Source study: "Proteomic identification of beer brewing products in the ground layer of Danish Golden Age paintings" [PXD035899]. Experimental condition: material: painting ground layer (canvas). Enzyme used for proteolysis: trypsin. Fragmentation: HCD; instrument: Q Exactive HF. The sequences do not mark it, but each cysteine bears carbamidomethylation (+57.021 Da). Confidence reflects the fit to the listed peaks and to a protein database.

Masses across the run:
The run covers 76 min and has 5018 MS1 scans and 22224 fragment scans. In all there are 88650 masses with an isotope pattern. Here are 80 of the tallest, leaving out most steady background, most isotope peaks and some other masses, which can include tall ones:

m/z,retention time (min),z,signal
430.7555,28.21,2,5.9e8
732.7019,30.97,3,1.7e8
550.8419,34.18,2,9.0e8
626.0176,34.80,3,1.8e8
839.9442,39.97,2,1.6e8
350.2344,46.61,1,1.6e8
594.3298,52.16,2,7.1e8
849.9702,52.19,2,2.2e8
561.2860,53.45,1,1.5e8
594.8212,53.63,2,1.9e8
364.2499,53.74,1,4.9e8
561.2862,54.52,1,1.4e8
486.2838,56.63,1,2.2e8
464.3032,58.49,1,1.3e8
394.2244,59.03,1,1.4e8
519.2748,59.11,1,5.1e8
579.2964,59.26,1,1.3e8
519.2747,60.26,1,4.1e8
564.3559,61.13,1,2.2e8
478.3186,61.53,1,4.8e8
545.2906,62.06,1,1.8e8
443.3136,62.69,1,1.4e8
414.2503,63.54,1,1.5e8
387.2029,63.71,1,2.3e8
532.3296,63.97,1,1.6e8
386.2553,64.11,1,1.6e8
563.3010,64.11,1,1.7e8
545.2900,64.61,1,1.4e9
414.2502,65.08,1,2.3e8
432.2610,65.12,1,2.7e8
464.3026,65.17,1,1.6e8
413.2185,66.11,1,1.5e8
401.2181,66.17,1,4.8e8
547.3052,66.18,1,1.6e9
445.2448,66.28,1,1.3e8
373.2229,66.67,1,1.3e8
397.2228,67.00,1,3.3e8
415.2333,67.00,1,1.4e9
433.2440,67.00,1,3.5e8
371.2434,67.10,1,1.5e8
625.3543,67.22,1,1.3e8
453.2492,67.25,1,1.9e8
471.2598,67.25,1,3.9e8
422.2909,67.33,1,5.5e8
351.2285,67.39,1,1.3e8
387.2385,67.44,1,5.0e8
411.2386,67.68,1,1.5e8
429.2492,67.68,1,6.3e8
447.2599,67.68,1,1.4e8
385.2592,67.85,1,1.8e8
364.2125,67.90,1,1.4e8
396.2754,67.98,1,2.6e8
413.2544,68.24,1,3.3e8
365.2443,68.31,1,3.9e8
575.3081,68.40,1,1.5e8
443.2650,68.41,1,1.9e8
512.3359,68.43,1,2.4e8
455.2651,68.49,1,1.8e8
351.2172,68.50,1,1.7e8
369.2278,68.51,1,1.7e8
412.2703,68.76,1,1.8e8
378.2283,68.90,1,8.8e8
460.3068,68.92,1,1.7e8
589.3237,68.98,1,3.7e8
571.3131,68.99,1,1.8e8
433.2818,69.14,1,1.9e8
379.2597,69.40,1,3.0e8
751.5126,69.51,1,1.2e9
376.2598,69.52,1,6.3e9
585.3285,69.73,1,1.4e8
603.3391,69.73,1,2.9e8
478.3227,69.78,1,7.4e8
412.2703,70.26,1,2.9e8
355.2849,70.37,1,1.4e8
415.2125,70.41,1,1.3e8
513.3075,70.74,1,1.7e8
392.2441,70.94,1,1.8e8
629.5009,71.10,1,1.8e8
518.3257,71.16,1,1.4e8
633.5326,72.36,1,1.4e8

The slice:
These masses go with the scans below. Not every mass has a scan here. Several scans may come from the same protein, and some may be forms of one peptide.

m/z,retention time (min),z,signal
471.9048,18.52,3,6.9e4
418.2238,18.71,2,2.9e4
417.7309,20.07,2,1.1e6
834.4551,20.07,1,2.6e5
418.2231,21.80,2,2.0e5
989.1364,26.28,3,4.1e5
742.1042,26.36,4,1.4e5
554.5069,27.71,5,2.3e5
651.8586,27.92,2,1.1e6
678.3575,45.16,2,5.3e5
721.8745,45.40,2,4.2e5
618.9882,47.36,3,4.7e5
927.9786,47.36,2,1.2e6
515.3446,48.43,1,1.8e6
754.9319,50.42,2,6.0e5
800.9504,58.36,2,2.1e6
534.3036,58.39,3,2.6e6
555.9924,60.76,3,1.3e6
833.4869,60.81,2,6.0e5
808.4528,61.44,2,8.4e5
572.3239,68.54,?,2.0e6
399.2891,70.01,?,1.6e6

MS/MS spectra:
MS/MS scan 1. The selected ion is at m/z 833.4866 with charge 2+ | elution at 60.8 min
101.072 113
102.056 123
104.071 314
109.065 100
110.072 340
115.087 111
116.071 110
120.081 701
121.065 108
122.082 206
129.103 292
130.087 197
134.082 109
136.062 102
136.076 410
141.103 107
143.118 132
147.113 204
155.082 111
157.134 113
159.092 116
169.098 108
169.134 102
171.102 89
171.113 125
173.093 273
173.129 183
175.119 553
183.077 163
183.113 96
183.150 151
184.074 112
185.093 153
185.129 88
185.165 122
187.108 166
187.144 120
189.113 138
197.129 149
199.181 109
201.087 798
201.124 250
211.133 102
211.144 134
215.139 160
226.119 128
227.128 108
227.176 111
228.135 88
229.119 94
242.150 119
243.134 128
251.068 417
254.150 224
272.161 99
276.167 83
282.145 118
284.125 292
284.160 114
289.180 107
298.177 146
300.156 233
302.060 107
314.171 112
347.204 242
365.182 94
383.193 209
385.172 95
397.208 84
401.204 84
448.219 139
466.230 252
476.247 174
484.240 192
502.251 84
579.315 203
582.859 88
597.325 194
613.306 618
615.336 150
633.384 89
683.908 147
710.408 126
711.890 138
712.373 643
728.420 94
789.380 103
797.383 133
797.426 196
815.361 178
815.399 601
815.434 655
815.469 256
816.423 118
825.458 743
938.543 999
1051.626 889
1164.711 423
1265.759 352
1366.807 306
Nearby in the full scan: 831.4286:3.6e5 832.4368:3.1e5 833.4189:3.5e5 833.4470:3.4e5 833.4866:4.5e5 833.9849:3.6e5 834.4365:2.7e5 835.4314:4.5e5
Peak annotations:
a1	102.06
imm. H	110.07
int(AV-CO)	143.12
int(AV)	171.11
a2	173.09
int(VT-CO)	173.13
y1	175.12
b2-H2O	183.08
int(VT-H2O)	183.11
int(TL-CO)	187.14
int(TL-H2O)	197.13
int(LL-CO)	199.18
b2	201.09
int(VT)	201.12
int(TL)	215.14
int(LL)	227.18
a3	272.16
y2	276.17
b3-H2O	282.15
b3	300.16
y3	347.20
b4-H2O	383.19
b4	401.20
y4	476.25
b5-H2O	484.24
b5	502.25
y10(2+)	582.86
b6-H2O	597.33
y5	613.31
b6	615.34
y11(2+)	633.38
y12(2+)	683.91
b7-H2O	710.41
y6	712.37
b7	728.42
y7	825.46
y8	938.54
y9	1051.63
y10	1164.71
y11	1265.76
y12	1366.81
Call: EAVTTLLLLVHEATR (confident, 99%)

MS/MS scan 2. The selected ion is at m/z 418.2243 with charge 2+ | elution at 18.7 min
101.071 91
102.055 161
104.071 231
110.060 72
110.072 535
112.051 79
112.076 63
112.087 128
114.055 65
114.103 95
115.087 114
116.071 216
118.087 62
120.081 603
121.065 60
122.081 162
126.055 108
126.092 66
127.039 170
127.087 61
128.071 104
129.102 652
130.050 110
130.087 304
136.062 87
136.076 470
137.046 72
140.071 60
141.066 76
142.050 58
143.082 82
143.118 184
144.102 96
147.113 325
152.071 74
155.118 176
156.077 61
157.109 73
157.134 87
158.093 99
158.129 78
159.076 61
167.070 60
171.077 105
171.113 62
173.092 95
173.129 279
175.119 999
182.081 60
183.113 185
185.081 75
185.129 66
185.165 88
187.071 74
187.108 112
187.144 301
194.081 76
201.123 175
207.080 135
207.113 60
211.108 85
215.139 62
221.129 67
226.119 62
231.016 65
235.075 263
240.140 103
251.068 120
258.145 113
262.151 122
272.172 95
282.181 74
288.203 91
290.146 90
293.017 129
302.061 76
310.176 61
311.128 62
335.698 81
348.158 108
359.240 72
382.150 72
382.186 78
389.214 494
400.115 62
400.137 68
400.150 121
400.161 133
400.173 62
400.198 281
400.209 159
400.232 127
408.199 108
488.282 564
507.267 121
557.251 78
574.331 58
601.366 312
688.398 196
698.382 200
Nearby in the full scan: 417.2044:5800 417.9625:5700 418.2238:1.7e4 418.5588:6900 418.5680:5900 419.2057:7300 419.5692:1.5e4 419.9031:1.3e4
Peak annotations:
imm. R-NH3	112.09
y1-H2O	157.11
y1-NH3	158.09
b2-CH4SO	171.08
y1	175.12
a2	207.08
b2	235.08
y2	288.20
y6-H2O(2+)	335.70
b3	348.16
y3	359.24
y4	488.28
y5	601.37
y6	688.40
Call: M[+15.9949]SLQ[+0.9840]ALR (confident, 99%)

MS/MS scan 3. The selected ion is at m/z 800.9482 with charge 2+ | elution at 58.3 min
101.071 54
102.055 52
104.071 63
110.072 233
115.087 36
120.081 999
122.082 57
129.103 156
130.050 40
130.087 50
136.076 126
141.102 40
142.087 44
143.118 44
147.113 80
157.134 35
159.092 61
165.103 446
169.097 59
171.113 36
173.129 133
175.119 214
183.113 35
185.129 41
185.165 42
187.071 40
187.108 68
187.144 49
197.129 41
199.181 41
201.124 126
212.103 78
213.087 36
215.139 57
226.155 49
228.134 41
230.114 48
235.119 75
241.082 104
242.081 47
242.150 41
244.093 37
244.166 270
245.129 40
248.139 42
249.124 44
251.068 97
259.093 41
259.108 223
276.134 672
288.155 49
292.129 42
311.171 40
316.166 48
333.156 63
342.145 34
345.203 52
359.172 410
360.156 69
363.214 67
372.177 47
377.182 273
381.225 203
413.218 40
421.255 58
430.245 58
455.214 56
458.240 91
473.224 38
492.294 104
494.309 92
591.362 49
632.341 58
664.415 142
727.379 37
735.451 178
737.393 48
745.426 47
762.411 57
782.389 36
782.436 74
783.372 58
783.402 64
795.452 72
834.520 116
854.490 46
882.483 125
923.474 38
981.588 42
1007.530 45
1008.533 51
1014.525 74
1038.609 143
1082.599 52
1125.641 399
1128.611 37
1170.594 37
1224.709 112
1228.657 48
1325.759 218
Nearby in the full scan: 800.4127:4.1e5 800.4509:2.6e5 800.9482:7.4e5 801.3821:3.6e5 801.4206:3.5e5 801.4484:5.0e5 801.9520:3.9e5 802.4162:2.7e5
Peak annotations:
imm. Q	101.07
imm. H	110.07
imm. F	120.08
y1-H2O	129.10
y1-NH3	130.09
int(VA-CO)	143.12
y1	147.11
int(VS-H2O)	169.10
int(VA)	171.11
int(TV-CO)	173.13
int(TV-H2O)	183.11
int(VS)	187.11
int(TV)	201.12
int(QT-H2O)	212.10
y2-H2O	226.16
int(VAG)	228.13
int(QT)	230.11
int(HP)	235.12
int(AGL)	242.15
y2	244.17
a2	248.14
b2-NH3	259.11
b2	276.13
int(TVS)	288.16
int(SGF)	292.13
b3-H2O	359.17
b3-NH3	360.16
y3-H2O	363.21
b3	377.18
y3	381.23
int(GLLH)	421.26
b4-H2O	458.24
y4	494.31
y6	664.42
y7	735.45
y8	834.52
y9	981.59
y10	1038.61
y11	1125.64
y12	1224.71
y13	1325.76
Call: FQTVSGFVAGLLHPK (confident, 99%)

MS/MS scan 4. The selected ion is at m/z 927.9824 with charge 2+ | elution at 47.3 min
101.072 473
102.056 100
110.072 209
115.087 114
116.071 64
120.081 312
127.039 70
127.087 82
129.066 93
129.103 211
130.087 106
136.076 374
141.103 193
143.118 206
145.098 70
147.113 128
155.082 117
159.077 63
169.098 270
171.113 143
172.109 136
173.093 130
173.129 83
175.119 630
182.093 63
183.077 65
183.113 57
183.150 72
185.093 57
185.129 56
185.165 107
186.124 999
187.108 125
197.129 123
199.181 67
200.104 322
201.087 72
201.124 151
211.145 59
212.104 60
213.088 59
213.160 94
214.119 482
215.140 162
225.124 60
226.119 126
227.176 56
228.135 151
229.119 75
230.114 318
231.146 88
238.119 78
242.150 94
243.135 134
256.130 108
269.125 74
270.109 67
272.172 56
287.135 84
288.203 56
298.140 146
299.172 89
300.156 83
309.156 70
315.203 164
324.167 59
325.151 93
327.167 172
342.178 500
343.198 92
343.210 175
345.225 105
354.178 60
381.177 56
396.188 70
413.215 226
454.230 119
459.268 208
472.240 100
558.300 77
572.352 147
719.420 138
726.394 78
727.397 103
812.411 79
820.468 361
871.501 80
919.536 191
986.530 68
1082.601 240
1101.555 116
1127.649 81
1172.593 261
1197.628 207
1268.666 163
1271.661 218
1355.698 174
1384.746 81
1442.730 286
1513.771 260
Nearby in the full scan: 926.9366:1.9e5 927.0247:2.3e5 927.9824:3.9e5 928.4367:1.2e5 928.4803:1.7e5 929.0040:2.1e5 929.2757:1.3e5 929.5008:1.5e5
Peak annotations:
imm. Q	101.07
imm. F	120.08
imm. Y	136.08
int(GI-CO)	143.12
int(AS)	159.08
int(GI)	171.11
int(QA-CO)	172.11
int(VT-CO)	173.13
y1	175.12
int(VT-H2O)	183.11
a2	186.12
int(QA)	200.10
int(VT)	201.12
b2	214.12
int(VQ)	228.14
int(QAS-H2O)	269.13
int(QAS)	287.14
y2	288.20
int(VQA)	299.17
b3-H2O	324.17
b3-NH3	325.15
b3	342.18
y3	345.23
b4-NH3	396.19
b4	413.22
y4	459.27
y5	572.35
y6	719.42
y15-H2O(2+)	812.41
y7	820.47
y8	919.54
y9	1082.60
y10	1197.63
y11	1268.67
y12	1355.70
y13	1442.73
y14	1513.77
Call: NVQASSADYVTFINGIR (probable, 90%)

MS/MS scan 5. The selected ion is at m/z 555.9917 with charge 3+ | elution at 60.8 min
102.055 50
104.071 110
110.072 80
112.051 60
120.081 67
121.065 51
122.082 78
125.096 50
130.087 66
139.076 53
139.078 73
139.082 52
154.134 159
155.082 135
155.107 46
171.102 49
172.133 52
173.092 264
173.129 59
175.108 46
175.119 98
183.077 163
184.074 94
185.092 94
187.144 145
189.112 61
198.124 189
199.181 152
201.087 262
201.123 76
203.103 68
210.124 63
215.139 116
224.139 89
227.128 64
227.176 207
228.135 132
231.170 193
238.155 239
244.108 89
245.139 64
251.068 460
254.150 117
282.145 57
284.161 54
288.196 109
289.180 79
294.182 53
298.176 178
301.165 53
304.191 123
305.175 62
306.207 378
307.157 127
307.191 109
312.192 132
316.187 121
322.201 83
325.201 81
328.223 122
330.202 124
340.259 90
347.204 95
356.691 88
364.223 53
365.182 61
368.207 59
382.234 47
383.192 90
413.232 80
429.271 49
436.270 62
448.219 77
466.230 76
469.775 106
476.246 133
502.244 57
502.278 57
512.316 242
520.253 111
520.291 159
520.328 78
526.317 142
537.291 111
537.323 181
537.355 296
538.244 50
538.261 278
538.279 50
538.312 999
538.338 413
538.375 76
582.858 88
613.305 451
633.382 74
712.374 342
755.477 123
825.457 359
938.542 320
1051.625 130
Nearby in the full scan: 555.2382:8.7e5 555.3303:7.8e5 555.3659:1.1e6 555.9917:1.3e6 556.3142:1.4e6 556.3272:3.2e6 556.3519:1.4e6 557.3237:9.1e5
The same neutral mass as scan 1, at another charge and at about the same time. Shared peaks include scan 1's y4, y5, y6, y7, y8, y9, y10(2+) and y11(2+).
Peak annotations:
a1	102.06
imm. H	110.07
a2	173.09
y1	175.12
b2-H2O	183.08
b2	201.09
b3-H2O	282.15
int(TTL-H2O)	298.18
y5(2+)	307.16
int(TTL)	316.19
int(TLL)	328.22
int(LLL)	340.26
y3	347.20
y6(2+)	356.69
b4-H2O	383.19
y7(2+)	413.23
int(TTLL)	429.27
y8(2+)	469.78
y4	476.25
y9(2+)	526.32
y10(2+)	582.86
y5	613.31
y11(2+)	633.38
y6	712.37
y7	825.46
y8	938.54
y9	1051.63
Call: EAVTTLLLLVHEATR (confident, 99%)

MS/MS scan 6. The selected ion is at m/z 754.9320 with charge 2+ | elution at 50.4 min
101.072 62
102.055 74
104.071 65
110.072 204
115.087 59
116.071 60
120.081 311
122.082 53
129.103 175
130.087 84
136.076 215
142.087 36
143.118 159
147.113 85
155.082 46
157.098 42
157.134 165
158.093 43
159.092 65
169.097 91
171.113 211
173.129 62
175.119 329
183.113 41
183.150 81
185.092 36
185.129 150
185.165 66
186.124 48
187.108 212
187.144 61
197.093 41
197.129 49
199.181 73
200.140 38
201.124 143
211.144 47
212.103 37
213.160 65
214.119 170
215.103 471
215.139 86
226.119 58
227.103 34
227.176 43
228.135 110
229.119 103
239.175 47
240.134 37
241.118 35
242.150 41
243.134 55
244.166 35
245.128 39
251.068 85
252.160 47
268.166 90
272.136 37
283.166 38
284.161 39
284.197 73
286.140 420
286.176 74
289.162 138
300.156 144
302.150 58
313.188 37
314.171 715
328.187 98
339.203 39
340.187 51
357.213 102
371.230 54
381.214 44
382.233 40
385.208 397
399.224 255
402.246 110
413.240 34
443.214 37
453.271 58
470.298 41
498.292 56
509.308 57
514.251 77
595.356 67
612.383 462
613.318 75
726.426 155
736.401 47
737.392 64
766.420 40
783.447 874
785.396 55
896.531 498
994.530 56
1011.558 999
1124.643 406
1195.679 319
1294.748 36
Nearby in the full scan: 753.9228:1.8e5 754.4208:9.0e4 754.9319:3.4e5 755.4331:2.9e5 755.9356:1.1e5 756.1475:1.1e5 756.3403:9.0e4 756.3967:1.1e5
Peak annotations:
int(VA-CO)	143.12
int(AI-CO)	157.13
y1-NH3	158.09
int(VA)	171.11
y1	175.12
int(PL-CO)	183.15
int(AI)	185.13
a2	187.11
b2-H2O	197.09
int(LL-CO)	199.18
int(LN-CO)	200.14
int(ID-CO)	201.12
int(PL)	211.14
int(NP)	212.10
b2	215.10
int(LL)	227.18
int(LN)	228.14
int(ID)	229.12
y2-NH3	272.14
int(VAI)	284.20
int(DVA)	286.14
a3	286.18
y2	289.16
int(AID)	300.16
b3	314.17
a4	357.21
b4	385.21
int(DVAI)	399.22
y3	402.25
int(AIDL)	413.24
a5	470.30
b5	498.29
y5-NH3	595.36
y5	612.38
b6	613.32
y6	726.43
y7-NH3	766.42
y7	783.45
y8	896.53
b10	994.53
y9	1011.56
y10	1124.64
y11	1195.68
y12	1294.75
Call: VDVAIDLGNPLLNR (confident, 99%)

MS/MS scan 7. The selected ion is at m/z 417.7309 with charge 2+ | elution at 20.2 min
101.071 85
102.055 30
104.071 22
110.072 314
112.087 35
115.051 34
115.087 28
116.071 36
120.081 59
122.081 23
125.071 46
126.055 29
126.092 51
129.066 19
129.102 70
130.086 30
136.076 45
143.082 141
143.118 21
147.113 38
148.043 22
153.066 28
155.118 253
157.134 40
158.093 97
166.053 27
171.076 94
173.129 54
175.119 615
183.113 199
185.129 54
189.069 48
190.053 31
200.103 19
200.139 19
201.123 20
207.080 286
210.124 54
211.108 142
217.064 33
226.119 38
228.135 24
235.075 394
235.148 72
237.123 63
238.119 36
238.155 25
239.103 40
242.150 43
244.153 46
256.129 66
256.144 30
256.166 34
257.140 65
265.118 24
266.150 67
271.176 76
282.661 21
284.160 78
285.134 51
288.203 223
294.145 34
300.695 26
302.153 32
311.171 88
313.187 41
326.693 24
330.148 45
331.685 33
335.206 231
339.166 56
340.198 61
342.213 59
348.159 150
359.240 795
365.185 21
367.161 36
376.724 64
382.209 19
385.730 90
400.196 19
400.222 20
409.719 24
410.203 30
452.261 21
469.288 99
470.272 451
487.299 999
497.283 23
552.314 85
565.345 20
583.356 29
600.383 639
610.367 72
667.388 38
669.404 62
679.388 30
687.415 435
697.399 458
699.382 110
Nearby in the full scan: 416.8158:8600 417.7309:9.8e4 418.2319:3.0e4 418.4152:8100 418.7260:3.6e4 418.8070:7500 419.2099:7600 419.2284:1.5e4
Relative to scan 2, this peptide measures about 0.99 Da lighter. Shared peaks include that scan's b2, b3, y1, y2 and y3. Moved by the same mass: scan 2's y4 to 487.30, y5 to 600.38, y6 to 687.42.
Peak annotations:
imm. Q	101.07
imm. R-NH3	112.09
int(AL-CO)	157.13
y1-NH3	158.09
b2-CH4SO	171.08
int(SL-CO)	173.13
y1	175.12
int(SL-H2O)	183.11
int(AL)	185.13
int(QA)	200.10
int(SL)	201.12
a2	207.08
b2-H2O	217.06
b2	235.08
int(LQ)	242.15
y4(2+)	244.15
y2-NH3	271.18
b3-CH4SO	284.16
y2	288.20
y5(2+)	300.70
int(LQA)	313.19
b3-H2O	330.15
y6-H2O(2+)	335.21
y3-NH3	342.21
b3	348.16
y3	359.24
p-CH4SO(2+)	385.73
int(SLQA)	400.22
y4-H2O	469.29
y4-NH3	470.27
y4	487.30
y5-NH3	583.36
y5	600.38
y6-H2O	669.40
y6	687.42
Call: M[+15.9949]SLQALR (confident, 98%)

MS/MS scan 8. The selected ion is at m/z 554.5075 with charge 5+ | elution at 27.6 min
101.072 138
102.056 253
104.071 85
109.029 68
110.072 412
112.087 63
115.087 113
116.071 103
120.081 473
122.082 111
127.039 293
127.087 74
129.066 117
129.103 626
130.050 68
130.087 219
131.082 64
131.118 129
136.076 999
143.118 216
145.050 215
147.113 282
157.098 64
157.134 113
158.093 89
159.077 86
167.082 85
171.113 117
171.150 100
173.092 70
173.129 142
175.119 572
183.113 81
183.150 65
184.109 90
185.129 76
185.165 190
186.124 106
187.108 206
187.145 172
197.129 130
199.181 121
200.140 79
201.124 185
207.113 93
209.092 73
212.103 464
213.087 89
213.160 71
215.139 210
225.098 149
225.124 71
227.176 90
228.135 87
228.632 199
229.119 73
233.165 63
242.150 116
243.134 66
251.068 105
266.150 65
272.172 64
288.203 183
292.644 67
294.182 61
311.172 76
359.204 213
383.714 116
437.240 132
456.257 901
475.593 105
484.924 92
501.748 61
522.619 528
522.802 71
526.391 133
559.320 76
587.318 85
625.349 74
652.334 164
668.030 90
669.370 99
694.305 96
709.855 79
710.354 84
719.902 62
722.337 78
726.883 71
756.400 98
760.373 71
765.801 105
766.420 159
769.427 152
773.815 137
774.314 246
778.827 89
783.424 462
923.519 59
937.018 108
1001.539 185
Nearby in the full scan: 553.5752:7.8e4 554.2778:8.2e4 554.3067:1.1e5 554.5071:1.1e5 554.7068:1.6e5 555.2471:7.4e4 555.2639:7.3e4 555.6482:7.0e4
Peak annotations:
imm. E	102.06
imm. H	110.07
imm. R-NH3	112.09
b2-NH3(2+)	127.09
y1-NH3	158.09
y1	175.12
b3-NH3(2+)	184.11
y4(2+)	228.63
int(VPP)	294.18
int(PNV)	311.17
y3	359.20
y7(2+)	383.71
int(PPIE)	437.24
y4	456.26
b13(3+)	484.92
b14(3+)	522.62
b16(3+)	587.32
b18(3+)	668.03
y6	669.37
b13(2+)	726.88
y7	766.42
b14(2+)	783.42
b17(2+)	937.02
b18(2+)	1001.54
Call: LRNPGHSSHNRPVLPPIEPNVPPSR as its M+1 isotope (probable, 90%)

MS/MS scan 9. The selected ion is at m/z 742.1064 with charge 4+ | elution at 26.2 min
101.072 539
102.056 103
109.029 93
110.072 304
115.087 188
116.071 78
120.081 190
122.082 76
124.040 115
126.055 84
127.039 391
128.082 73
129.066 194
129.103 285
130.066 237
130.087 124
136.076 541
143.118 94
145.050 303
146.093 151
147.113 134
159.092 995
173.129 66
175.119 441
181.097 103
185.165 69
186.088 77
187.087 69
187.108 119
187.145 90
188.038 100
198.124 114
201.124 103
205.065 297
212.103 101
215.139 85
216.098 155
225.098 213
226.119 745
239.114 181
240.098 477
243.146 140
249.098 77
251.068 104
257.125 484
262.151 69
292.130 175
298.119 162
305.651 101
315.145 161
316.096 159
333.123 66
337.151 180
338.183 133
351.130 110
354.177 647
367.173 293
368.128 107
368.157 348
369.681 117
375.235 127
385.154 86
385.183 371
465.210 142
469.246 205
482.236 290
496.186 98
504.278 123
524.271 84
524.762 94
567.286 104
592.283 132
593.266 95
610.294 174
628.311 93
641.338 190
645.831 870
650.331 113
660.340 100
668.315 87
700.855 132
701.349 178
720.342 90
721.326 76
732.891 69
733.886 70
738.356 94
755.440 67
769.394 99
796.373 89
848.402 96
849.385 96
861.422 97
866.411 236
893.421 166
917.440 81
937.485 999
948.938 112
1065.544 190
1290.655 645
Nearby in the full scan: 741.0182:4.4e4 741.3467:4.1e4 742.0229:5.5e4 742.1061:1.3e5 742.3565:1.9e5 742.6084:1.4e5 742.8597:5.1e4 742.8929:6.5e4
Peak annotations:
a1	101.07
imm. E	102.06
imm. H	110.07
imm. Y	136.08
imm. W	159.09
int(SI-CO)	173.13
y1	175.12
int(QG)	186.09
int(QP-CO)	198.12
int(SI)	201.12
int(GM[+15.9949])	205.07
int(QP)	226.12
b2-H2O	239.11
b2-NH3	240.10
b2	257.13
int(YQ)	292.13
int(QW)	315.15
int(QGM[+15.9949])	333.12
int(QQP)	354.18
b3-H2O	367.17
int(GM[+15.9949]Y)	368.13
b3-NH3	368.16
y3	375.24
b3	385.18
b4-NH3	465.21
y8(2+)	469.25
b4	482.24
int(QGM[+15.9949]Y)	496.19
y4	504.28
y9-H2O(2+)	524.27
y9-NH3(2+)	524.76
b5-H2O	592.28
b5-NH3	593.27
b5	610.29
y5	641.34
y11(2+)	645.83
int(PQQPAQ)	650.33
int(PQQQW)	668.32
y12-H2O(2+)	700.86
y12-NH3(2+)	701.35
b6-H2O	720.34
b6-NH3	721.33
b6	738.36
y6	769.39
int(PQQQWQ)	796.37
b7-H2O	848.40
b7-NH3	849.39
y15-CH4SO(2+)	861.42
b7	866.41
y15(2+)	893.42
y8	937.49
y16-NH3(2+)	948.94
y9	1065.54
y11	1290.66
Call: QQQPQQQWQGM[+15.9949]YQPQQPAQHESIR (confident, 99%)

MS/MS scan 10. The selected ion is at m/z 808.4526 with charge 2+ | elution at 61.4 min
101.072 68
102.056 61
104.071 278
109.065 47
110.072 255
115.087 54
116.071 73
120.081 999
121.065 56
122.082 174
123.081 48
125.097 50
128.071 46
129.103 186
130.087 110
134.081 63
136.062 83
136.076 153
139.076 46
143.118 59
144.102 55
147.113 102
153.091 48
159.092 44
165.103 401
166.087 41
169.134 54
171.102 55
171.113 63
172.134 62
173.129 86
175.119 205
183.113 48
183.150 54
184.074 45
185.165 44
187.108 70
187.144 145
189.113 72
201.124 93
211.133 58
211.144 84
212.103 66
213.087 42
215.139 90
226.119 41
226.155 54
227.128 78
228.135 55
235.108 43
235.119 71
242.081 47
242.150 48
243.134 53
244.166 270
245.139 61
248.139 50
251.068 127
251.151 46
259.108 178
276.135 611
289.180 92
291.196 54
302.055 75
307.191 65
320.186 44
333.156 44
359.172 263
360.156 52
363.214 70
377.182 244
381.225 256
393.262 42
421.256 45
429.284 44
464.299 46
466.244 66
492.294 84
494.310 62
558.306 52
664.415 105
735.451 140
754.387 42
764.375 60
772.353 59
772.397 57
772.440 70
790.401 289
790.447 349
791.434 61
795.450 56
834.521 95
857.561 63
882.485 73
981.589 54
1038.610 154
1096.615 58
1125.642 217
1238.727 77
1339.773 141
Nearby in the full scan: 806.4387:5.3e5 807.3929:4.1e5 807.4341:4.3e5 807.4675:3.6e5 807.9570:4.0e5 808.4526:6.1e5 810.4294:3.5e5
Peak annotations:
imm. Q	101.07
imm. H	110.07
imm. F	120.08
y1-H2O	129.10
y1-NH3	130.09
int(VA-CO)	143.12
y1	147.11
int(VA)	171.11
int(LS-CO)	173.13
int(LS-H2O)	183.11
int(TL-CO)	187.14
int(LS)	201.12
int(TL)	215.14
y2-H2O	226.16
int(VAG)	228.14
int(HP)	235.12
int(AGL)	242.15
y2	244.17
a2	248.14
int(LH)	251.15
b2-NH3	259.11
b2	276.14
b3-H2O	359.17
b3-NH3	360.16
y3-H2O	363.21
b3	377.18
y3	381.23
int(GLLH)	421.26
y4	494.31
y6	664.42
y7	735.45
y8	834.52
y9	981.59
y10	1038.61
y11	1125.64
y12	1238.73
y13	1339.77
Call: FQTLSGFVAGLLHPK as its M+1 isotope (probable, 90%)

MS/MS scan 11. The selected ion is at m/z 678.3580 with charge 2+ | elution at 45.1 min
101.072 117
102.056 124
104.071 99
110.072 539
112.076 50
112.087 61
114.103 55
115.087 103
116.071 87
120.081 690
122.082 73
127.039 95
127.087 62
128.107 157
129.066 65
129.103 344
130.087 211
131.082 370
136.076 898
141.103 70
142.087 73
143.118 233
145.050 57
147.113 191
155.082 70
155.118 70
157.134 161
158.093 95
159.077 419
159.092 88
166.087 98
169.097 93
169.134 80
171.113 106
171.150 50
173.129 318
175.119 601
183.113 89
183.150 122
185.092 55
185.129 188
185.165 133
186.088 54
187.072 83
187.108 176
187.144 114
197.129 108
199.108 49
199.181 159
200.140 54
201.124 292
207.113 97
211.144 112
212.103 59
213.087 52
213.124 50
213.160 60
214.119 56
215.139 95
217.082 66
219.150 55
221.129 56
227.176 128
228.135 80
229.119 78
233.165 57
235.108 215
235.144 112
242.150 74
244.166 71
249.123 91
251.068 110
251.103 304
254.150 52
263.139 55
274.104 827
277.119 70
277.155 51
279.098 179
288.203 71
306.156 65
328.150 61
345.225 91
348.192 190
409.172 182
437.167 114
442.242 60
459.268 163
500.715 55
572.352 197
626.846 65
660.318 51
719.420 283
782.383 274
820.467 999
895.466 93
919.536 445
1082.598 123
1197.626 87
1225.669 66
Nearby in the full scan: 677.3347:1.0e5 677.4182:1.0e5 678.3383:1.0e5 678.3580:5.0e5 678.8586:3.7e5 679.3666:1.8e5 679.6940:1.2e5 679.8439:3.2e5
Against scan 4, the neutral mass is about 499.25 Da lighter. Recurring here: scan 4's y3, y4, y5, y6, y7, y8, y9 and y10.
Peak annotations:
imm. R-NH3	112.09
imm. F	120.08
a2	131.08
imm. Y	136.08
int(GI-CO)	143.12
y1-NH3	158.09
b2	159.08
int(GI)	171.11
int(VT-CO)	173.13
y1	175.12
int(VT-H2O)	183.11
int(AD)	187.07
int(IN-CO)	200.14
int(VT)	201.12
int(TF-CO)	221.13
int(IN)	228.14
int(YV-CO)	235.14
int(TF)	249.12
int(DY-CO)	251.10
int(YV)	263.14
b3	274.10
int(DY)	279.10
y2	288.20
y3	345.23
int(VTF)	348.19
a4	409.17
b4	437.17
y4-NH3	442.24
y4	459.27
y5	572.35
y6	719.42
y7	820.47
y8	919.54
y9	1082.60
y10	1197.63
Call: SADYVTFINGIR (confident, 99%)

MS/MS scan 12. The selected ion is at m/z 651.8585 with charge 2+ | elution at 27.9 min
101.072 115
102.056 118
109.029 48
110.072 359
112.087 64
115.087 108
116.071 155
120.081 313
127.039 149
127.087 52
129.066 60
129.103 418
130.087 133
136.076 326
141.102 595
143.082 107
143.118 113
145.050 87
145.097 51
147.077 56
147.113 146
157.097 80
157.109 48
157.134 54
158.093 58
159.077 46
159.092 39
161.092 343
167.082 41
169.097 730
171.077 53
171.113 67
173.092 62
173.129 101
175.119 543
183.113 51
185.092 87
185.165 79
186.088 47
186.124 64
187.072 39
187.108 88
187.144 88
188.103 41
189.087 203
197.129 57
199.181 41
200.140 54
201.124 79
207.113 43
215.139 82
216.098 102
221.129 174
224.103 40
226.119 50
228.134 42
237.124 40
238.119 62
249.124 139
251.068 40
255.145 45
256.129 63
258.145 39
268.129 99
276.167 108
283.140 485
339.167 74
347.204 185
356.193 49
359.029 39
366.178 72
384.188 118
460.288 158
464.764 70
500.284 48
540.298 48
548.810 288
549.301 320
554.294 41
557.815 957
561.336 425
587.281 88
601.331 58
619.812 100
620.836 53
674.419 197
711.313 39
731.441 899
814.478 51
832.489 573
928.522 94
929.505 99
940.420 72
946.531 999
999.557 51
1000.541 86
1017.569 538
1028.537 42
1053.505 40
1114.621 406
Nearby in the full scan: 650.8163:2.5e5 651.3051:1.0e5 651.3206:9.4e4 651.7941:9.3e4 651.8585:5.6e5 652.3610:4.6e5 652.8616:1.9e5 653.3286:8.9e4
Peak annotations:
imm. R-NH3	112.09
int(PA-CO)	141.10
int(GL-CO)	143.12
int(AT-CO)	145.10
int(SP-CO)	157.10
y1-H2O	157.11
y1-NH3	158.09
int(TG)	159.08
a2	161.09
int(SP-H2O)	167.08
int(PA)	169.10
b2-H2O	171.08
int(GL)	171.11
int(AT)	173.09
y1	175.12
int(SP)	185.09
int(AN)	186.09
int(LT-CO)	187.14
int(NT-CO)	188.10
b2	189.09
int(LT-H2O)	197.13
int(LT)	215.14
int(NT)	216.10
int(SPA-H2O)	238.12
int(SPA)	256.13
a3	258.15
b3-H2O	268.13
y2	276.17
int(PAN)	283.14
b4-H2O	339.17
y3	347.20
int(PANT)	384.19
y4	460.29
y9-H2O(2+)	464.76
y10-H2O(2+)	500.28
y11-H2O(2+)	548.81
y11-NH3(2+)	549.30
int(PANTGL)	554.29
y11(2+)	557.82
y5	561.34
y12(2+)	601.33
y6	674.42
y7	731.44
y8-H2O	814.48
y8	832.49
y9-H2O	928.52
y9-NH3	929.51
y9	946.53
y10-H2O	999.56
y10-NH3	1000.54
y10	1017.57
y11	1114.62
Call: TSPANTGLTLATR (confident, 99%)

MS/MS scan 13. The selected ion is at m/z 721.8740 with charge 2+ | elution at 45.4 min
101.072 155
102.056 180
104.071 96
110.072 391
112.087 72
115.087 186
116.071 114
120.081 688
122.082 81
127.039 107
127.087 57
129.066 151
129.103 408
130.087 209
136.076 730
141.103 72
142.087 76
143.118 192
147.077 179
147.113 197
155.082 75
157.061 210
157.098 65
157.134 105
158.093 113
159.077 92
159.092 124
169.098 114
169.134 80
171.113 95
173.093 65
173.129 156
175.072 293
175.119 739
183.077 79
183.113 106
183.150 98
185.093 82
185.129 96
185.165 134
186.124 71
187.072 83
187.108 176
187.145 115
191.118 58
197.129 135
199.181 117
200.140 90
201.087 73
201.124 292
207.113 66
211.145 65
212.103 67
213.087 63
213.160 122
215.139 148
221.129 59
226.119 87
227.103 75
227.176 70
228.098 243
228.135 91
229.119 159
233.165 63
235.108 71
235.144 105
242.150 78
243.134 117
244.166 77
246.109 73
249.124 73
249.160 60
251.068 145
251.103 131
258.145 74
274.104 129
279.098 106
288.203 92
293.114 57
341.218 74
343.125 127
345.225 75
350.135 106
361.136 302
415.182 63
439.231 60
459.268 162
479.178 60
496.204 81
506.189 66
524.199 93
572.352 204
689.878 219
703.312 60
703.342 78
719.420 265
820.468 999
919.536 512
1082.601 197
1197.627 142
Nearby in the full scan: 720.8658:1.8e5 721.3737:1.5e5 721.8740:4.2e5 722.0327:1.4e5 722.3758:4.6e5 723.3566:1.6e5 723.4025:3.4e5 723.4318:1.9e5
Compared with scan 11, this peptide measures about 87.03 Da heavier. Recurring here: scan 11's y3, y4, y5, y6, y7, y8, y9 and y10. Moved by the same mass: scan 11's b2 to 246.11 (b3 here), b3 to 361.14 (b4 here), b4 to 524.20 (b5 here).
Peak annotations:
imm. R-NH3	112.09
imm. F	120.08
imm. Y	136.08
int(GI-CO)	143.12
a2	147.08
b2-H2O	157.06
y1-NH3	158.09
int(SA)	159.08
int(GI)	171.11
int(VT-CO)	173.13
b2	175.07
y1	175.12
int(VT-H2O)	183.11
int(AD)	187.07
int(IN-CO)	200.14
int(VT)	201.12
int(TF-CO)	221.13
b3-H2O	228.10
int(IN)	228.14
b3	246.11
int(TF)	249.12
int(DY-CO)	251.10
int(SAD)	274.10
int(DY)	279.10
y2	288.20
b4-H2O	343.13
y3	345.23
int(ADY)	350.14
b4	361.14
y4	459.27
a5	496.20
b5-H2O	506.19
b5	524.20
y5	572.35
y6	719.42
y7	820.47
y8	919.54
y9	1082.60
y10	1197.63
Call: SSADYVTFINGIR (confident, 99%)

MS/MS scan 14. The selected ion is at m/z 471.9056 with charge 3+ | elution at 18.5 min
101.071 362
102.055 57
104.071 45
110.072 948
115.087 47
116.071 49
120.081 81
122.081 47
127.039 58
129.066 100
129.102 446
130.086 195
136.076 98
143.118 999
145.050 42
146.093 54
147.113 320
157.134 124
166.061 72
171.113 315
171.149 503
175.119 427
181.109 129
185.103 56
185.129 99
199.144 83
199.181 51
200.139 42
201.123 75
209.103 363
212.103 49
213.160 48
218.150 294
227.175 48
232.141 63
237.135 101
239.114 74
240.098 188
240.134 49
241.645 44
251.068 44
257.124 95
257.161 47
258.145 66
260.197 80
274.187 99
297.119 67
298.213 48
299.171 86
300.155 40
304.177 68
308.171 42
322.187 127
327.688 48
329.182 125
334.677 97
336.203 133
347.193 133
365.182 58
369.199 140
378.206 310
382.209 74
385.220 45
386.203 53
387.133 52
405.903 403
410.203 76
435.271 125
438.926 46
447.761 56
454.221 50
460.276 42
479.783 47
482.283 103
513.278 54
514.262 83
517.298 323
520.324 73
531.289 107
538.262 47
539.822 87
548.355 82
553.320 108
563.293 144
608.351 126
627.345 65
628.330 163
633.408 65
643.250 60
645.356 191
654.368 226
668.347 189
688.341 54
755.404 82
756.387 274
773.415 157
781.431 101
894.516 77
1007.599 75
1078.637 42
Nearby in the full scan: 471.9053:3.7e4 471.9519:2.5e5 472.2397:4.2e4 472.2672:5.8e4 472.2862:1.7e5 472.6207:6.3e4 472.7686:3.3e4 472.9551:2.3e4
Peak annotations:
a1	101.07
imm. H	110.07
y1	175.12
y3(2+)	185.10
y2	232.14
b2-H2O	239.11
b2-NH3	240.10
y4(2+)	241.65
b2	257.12
int(LHG)	308.17
int(ALH)	322.19
y6(2+)	327.69
y3	369.20
b3-NH3	387.13
y4	482.28
y5	553.32
b6-H2O	643.25
y6	654.37
Call: QQM[+15.9949]ADAVTALHGR (confident, 99%)
Likely interfering peptide: VVHAIILHQQQK (3+), giving y1 147.11, b2 199.14, b3 336.20, b5 520.32, y4 531.29, b6 633.41, y5 668.35, y6 781.43, y7 894.52, y8 1007.60, y9 1078.64

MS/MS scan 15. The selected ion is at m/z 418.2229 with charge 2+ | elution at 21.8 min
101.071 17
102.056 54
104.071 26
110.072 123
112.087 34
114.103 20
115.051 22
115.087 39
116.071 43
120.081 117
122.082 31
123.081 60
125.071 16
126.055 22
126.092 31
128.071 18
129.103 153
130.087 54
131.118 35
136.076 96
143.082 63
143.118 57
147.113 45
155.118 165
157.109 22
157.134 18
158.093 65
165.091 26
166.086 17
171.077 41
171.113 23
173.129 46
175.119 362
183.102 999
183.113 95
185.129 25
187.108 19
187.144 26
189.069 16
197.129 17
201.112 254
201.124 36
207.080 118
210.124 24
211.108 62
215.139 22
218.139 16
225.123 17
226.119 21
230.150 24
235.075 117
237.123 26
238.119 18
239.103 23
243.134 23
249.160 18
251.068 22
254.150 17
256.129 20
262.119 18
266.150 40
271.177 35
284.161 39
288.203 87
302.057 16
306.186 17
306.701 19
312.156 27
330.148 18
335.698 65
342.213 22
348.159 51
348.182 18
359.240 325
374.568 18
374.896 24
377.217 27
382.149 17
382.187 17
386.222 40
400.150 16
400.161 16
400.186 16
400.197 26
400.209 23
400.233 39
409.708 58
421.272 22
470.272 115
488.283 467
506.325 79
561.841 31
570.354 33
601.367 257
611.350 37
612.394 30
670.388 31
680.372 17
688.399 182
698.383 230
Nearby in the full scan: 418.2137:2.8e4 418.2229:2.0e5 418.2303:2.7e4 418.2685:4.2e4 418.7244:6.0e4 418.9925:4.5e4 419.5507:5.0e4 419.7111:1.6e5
The same precursor as scan 2, but 3 min later. Shared peaks include that scan's b2, b3, y1, y2, y3, y4, y5 and y6.
Peak annotations:
imm. R-NH3	112.09
y1-H2O	157.11
y1-NH3	158.09
b2-CH4SO	171.08
y1	175.12
a2	207.08
b2	235.08
y2-NH3	271.18
b3-CH4SO	284.16
y2	288.20
b3-H2O	330.15
y6-H2O(2+)	335.70
y3-NH3	342.21
b3	348.16
y3	359.24
p-CH4SO(2+)	386.22
p-NH3(2+)	409.71
y4-H2O	470.27
y4	488.28
y5	601.37
y6-H2O	670.39
y6	688.40
Call: M[+15.9949]SLQ[+0.9840]ALR (confident, 99%)

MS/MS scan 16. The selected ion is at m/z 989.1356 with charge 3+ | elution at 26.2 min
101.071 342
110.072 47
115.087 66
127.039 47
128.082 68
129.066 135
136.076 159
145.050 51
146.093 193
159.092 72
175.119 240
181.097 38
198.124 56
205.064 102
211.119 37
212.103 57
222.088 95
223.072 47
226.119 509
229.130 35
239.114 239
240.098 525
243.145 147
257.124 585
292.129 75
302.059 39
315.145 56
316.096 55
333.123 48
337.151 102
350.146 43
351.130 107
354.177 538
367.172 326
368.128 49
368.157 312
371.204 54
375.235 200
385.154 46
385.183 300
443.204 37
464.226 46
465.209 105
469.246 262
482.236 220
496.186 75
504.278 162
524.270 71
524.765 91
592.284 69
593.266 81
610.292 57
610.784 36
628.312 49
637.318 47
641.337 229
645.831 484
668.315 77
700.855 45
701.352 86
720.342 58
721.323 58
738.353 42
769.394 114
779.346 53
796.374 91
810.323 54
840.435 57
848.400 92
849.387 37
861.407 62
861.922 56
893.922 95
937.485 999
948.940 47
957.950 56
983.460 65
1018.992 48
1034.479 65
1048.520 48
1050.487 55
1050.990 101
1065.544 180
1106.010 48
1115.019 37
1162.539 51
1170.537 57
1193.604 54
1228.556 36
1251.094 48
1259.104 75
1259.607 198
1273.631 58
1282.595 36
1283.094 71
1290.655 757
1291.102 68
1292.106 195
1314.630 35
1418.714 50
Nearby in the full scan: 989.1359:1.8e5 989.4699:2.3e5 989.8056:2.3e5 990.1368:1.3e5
The same neutral mass as scan 9, in a different charge state and at about the same time. Shared peaks include that scan's y4, y5, y6, y8, y8(2+), y9, y11 and y11(2+).
Peak annotations:
a1	101.07
imm. H	110.07
imm. Y	136.08
imm. W	159.09
y1	175.12
int(QP-CO)	198.12
int(GM[+15.9949])	205.06
int(QP)	226.12
a2	229.13
b2-H2O	239.11
b2-NH3	240.10
b2	257.12
int(YQ)	292.13
int(QW)	315.15
int(QGM[+15.9949])	333.12
int(QQP)	354.18
b3-H2O	367.17
int(GM[+15.9949]Y)	368.13
b3-NH3	368.16
y3	375.24
b3	385.18
int(QQW)	443.20
b4-H2O	464.23
b4-NH3	465.21
y8(2+)	469.25
b4	482.24
int(QGM[+15.9949]Y)	496.19
y4	504.28
y9-H2O(2+)	524.27
y9-NH3(2+)	524.77
b5-H2O	592.28
b5-NH3	593.27
b5	610.29
y11-NH3(2+)	637.32
y5	641.34
y11(2+)	645.83
int(PQQQW)	668.32
y12-H2O(2+)	700.86
y12-NH3(2+)	701.35
b6-H2O	720.34
b6-NH3	721.32
b6	738.35
y6	769.39
int(PQQQWQ)	796.37
y7	840.44
b7-H2O	848.40
b7-NH3	849.39
y8	937.49
y16-NH3(2+)	948.94
p-NH3(3+)	983.46
b8-H2O	1034.48
y9-NH3	1048.52
y17(2+)	1050.49
y17(2+) iso1	1050.99
y9	1065.54
y18-NH3(2+)	1106.01
b9-H2O	1162.54
y10	1193.60
y21-CH4SO(2+)	1259.10
y21-CH4SO(2+) iso1	1259.61
y11-NH3	1273.63
y21-NH3(2+)	1282.60
y21-NH3(2+) iso1	1283.09
y11	1290.66
y21(2+)	1291.10
y12	1418.71
Call: QQQPQQQWQGM[+15.9949]YQPQQPAQHESIR (confident, 99%)

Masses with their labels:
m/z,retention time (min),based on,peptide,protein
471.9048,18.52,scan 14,QQM[+15.9949]ADAVTALHGR,a variant or close relative of rRNA N-glycosylase (A0A3B6LWE2)
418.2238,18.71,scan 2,M[+15.9949]SLQ[+0.9840]ALR,Avenin-like b2 (P0CZ05) (or a close relative)
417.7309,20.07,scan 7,M[+15.9949]SLQALR,Avenin-like b2 (P0CZ05) (or a close relative)
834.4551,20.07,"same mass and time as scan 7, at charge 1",M[+15.9949]SLQALR,Avenin-like b2 (P0CZ05) (or a close relative)
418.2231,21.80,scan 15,M[+15.9949]SLQ[+0.9840]ALR,Avenin-like b2 (P0CZ05) (or a close relative)
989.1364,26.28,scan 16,QQQPQQQWQGM[+15.9949]YQPQQPAQHESIR,Avenin-like b2 (P0CZ05) (or a close relative)
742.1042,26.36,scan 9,QQQPQQQWQGM[+15.9949]YQPQQPAQHESIR,Avenin-like b2 (P0CZ05) (or a close relative)
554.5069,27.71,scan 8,LRNPGHSSHNRPVLPPIEPNVPPSR as its M+1 isotope,rRNA N-glycosylase (A0A3B6LWE2)
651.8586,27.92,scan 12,TSPANTGLTLATR,a variant or close relative of rRNA N-glycosylase (A0A3B6LWE2)
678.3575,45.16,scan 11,SADYVTFINGIR,rRNA N-glycosylase (A0A3B6LWE2)
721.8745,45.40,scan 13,SSADYVTFINGIR,rRNA N-glycosylase (A0A3B6LWE2)
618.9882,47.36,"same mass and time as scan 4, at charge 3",NVQASSADYVTFINGIR,rRNA N-glycosylase (A0A3B6LWE2)
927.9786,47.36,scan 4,NVQASSADYVTFINGIR,rRNA N-glycosylase (A0A3B6LWE2)
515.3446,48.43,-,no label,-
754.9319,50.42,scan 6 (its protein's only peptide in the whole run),VDVAIDLGNPLLNR,Uncharacterized protein (A0A9R1EKC7) (rests on one peptide)
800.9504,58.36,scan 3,FQTVSGFVAGLLHPK,a variant or close relative of rRNA N-glycosylase (A0A3B6LWE2)
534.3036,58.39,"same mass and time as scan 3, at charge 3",FQTVSGFVAGLLHPK,a variant or close relative of rRNA N-glycosylase (A0A3B6LWE2)
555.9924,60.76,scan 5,EAVTTLLLLVHEATR,a variant or close relative of rRNA N-glycosylase (A0A3B6LWE2)
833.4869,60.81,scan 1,EAVTTLLLLVHEATR,a variant or close relative of rRNA N-glycosylase (A0A3B6LWE2)
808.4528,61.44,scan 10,FQTLSGFVAGLLHPK as its M+1 isotope,a variant or close relative of rRNA N-glycosylase (A0A3B6LWE2)
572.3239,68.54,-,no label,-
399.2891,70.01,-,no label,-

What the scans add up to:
- Scans 1, 3, 4, 5, 8, 10, 11, 12, 13 and 14: 9 peptides of rRNA N-glycosylase (A0A3B6LWE2, Triticum aestivum) or of its close relatives.
- Scans 2, 7, 9, 15 and 16: 2 peptides of Avenin-like b2 (P0CZ05, Triticum aestivum). These scans cover residues 225-255 of its 285 residues. Each could also come from a close relative.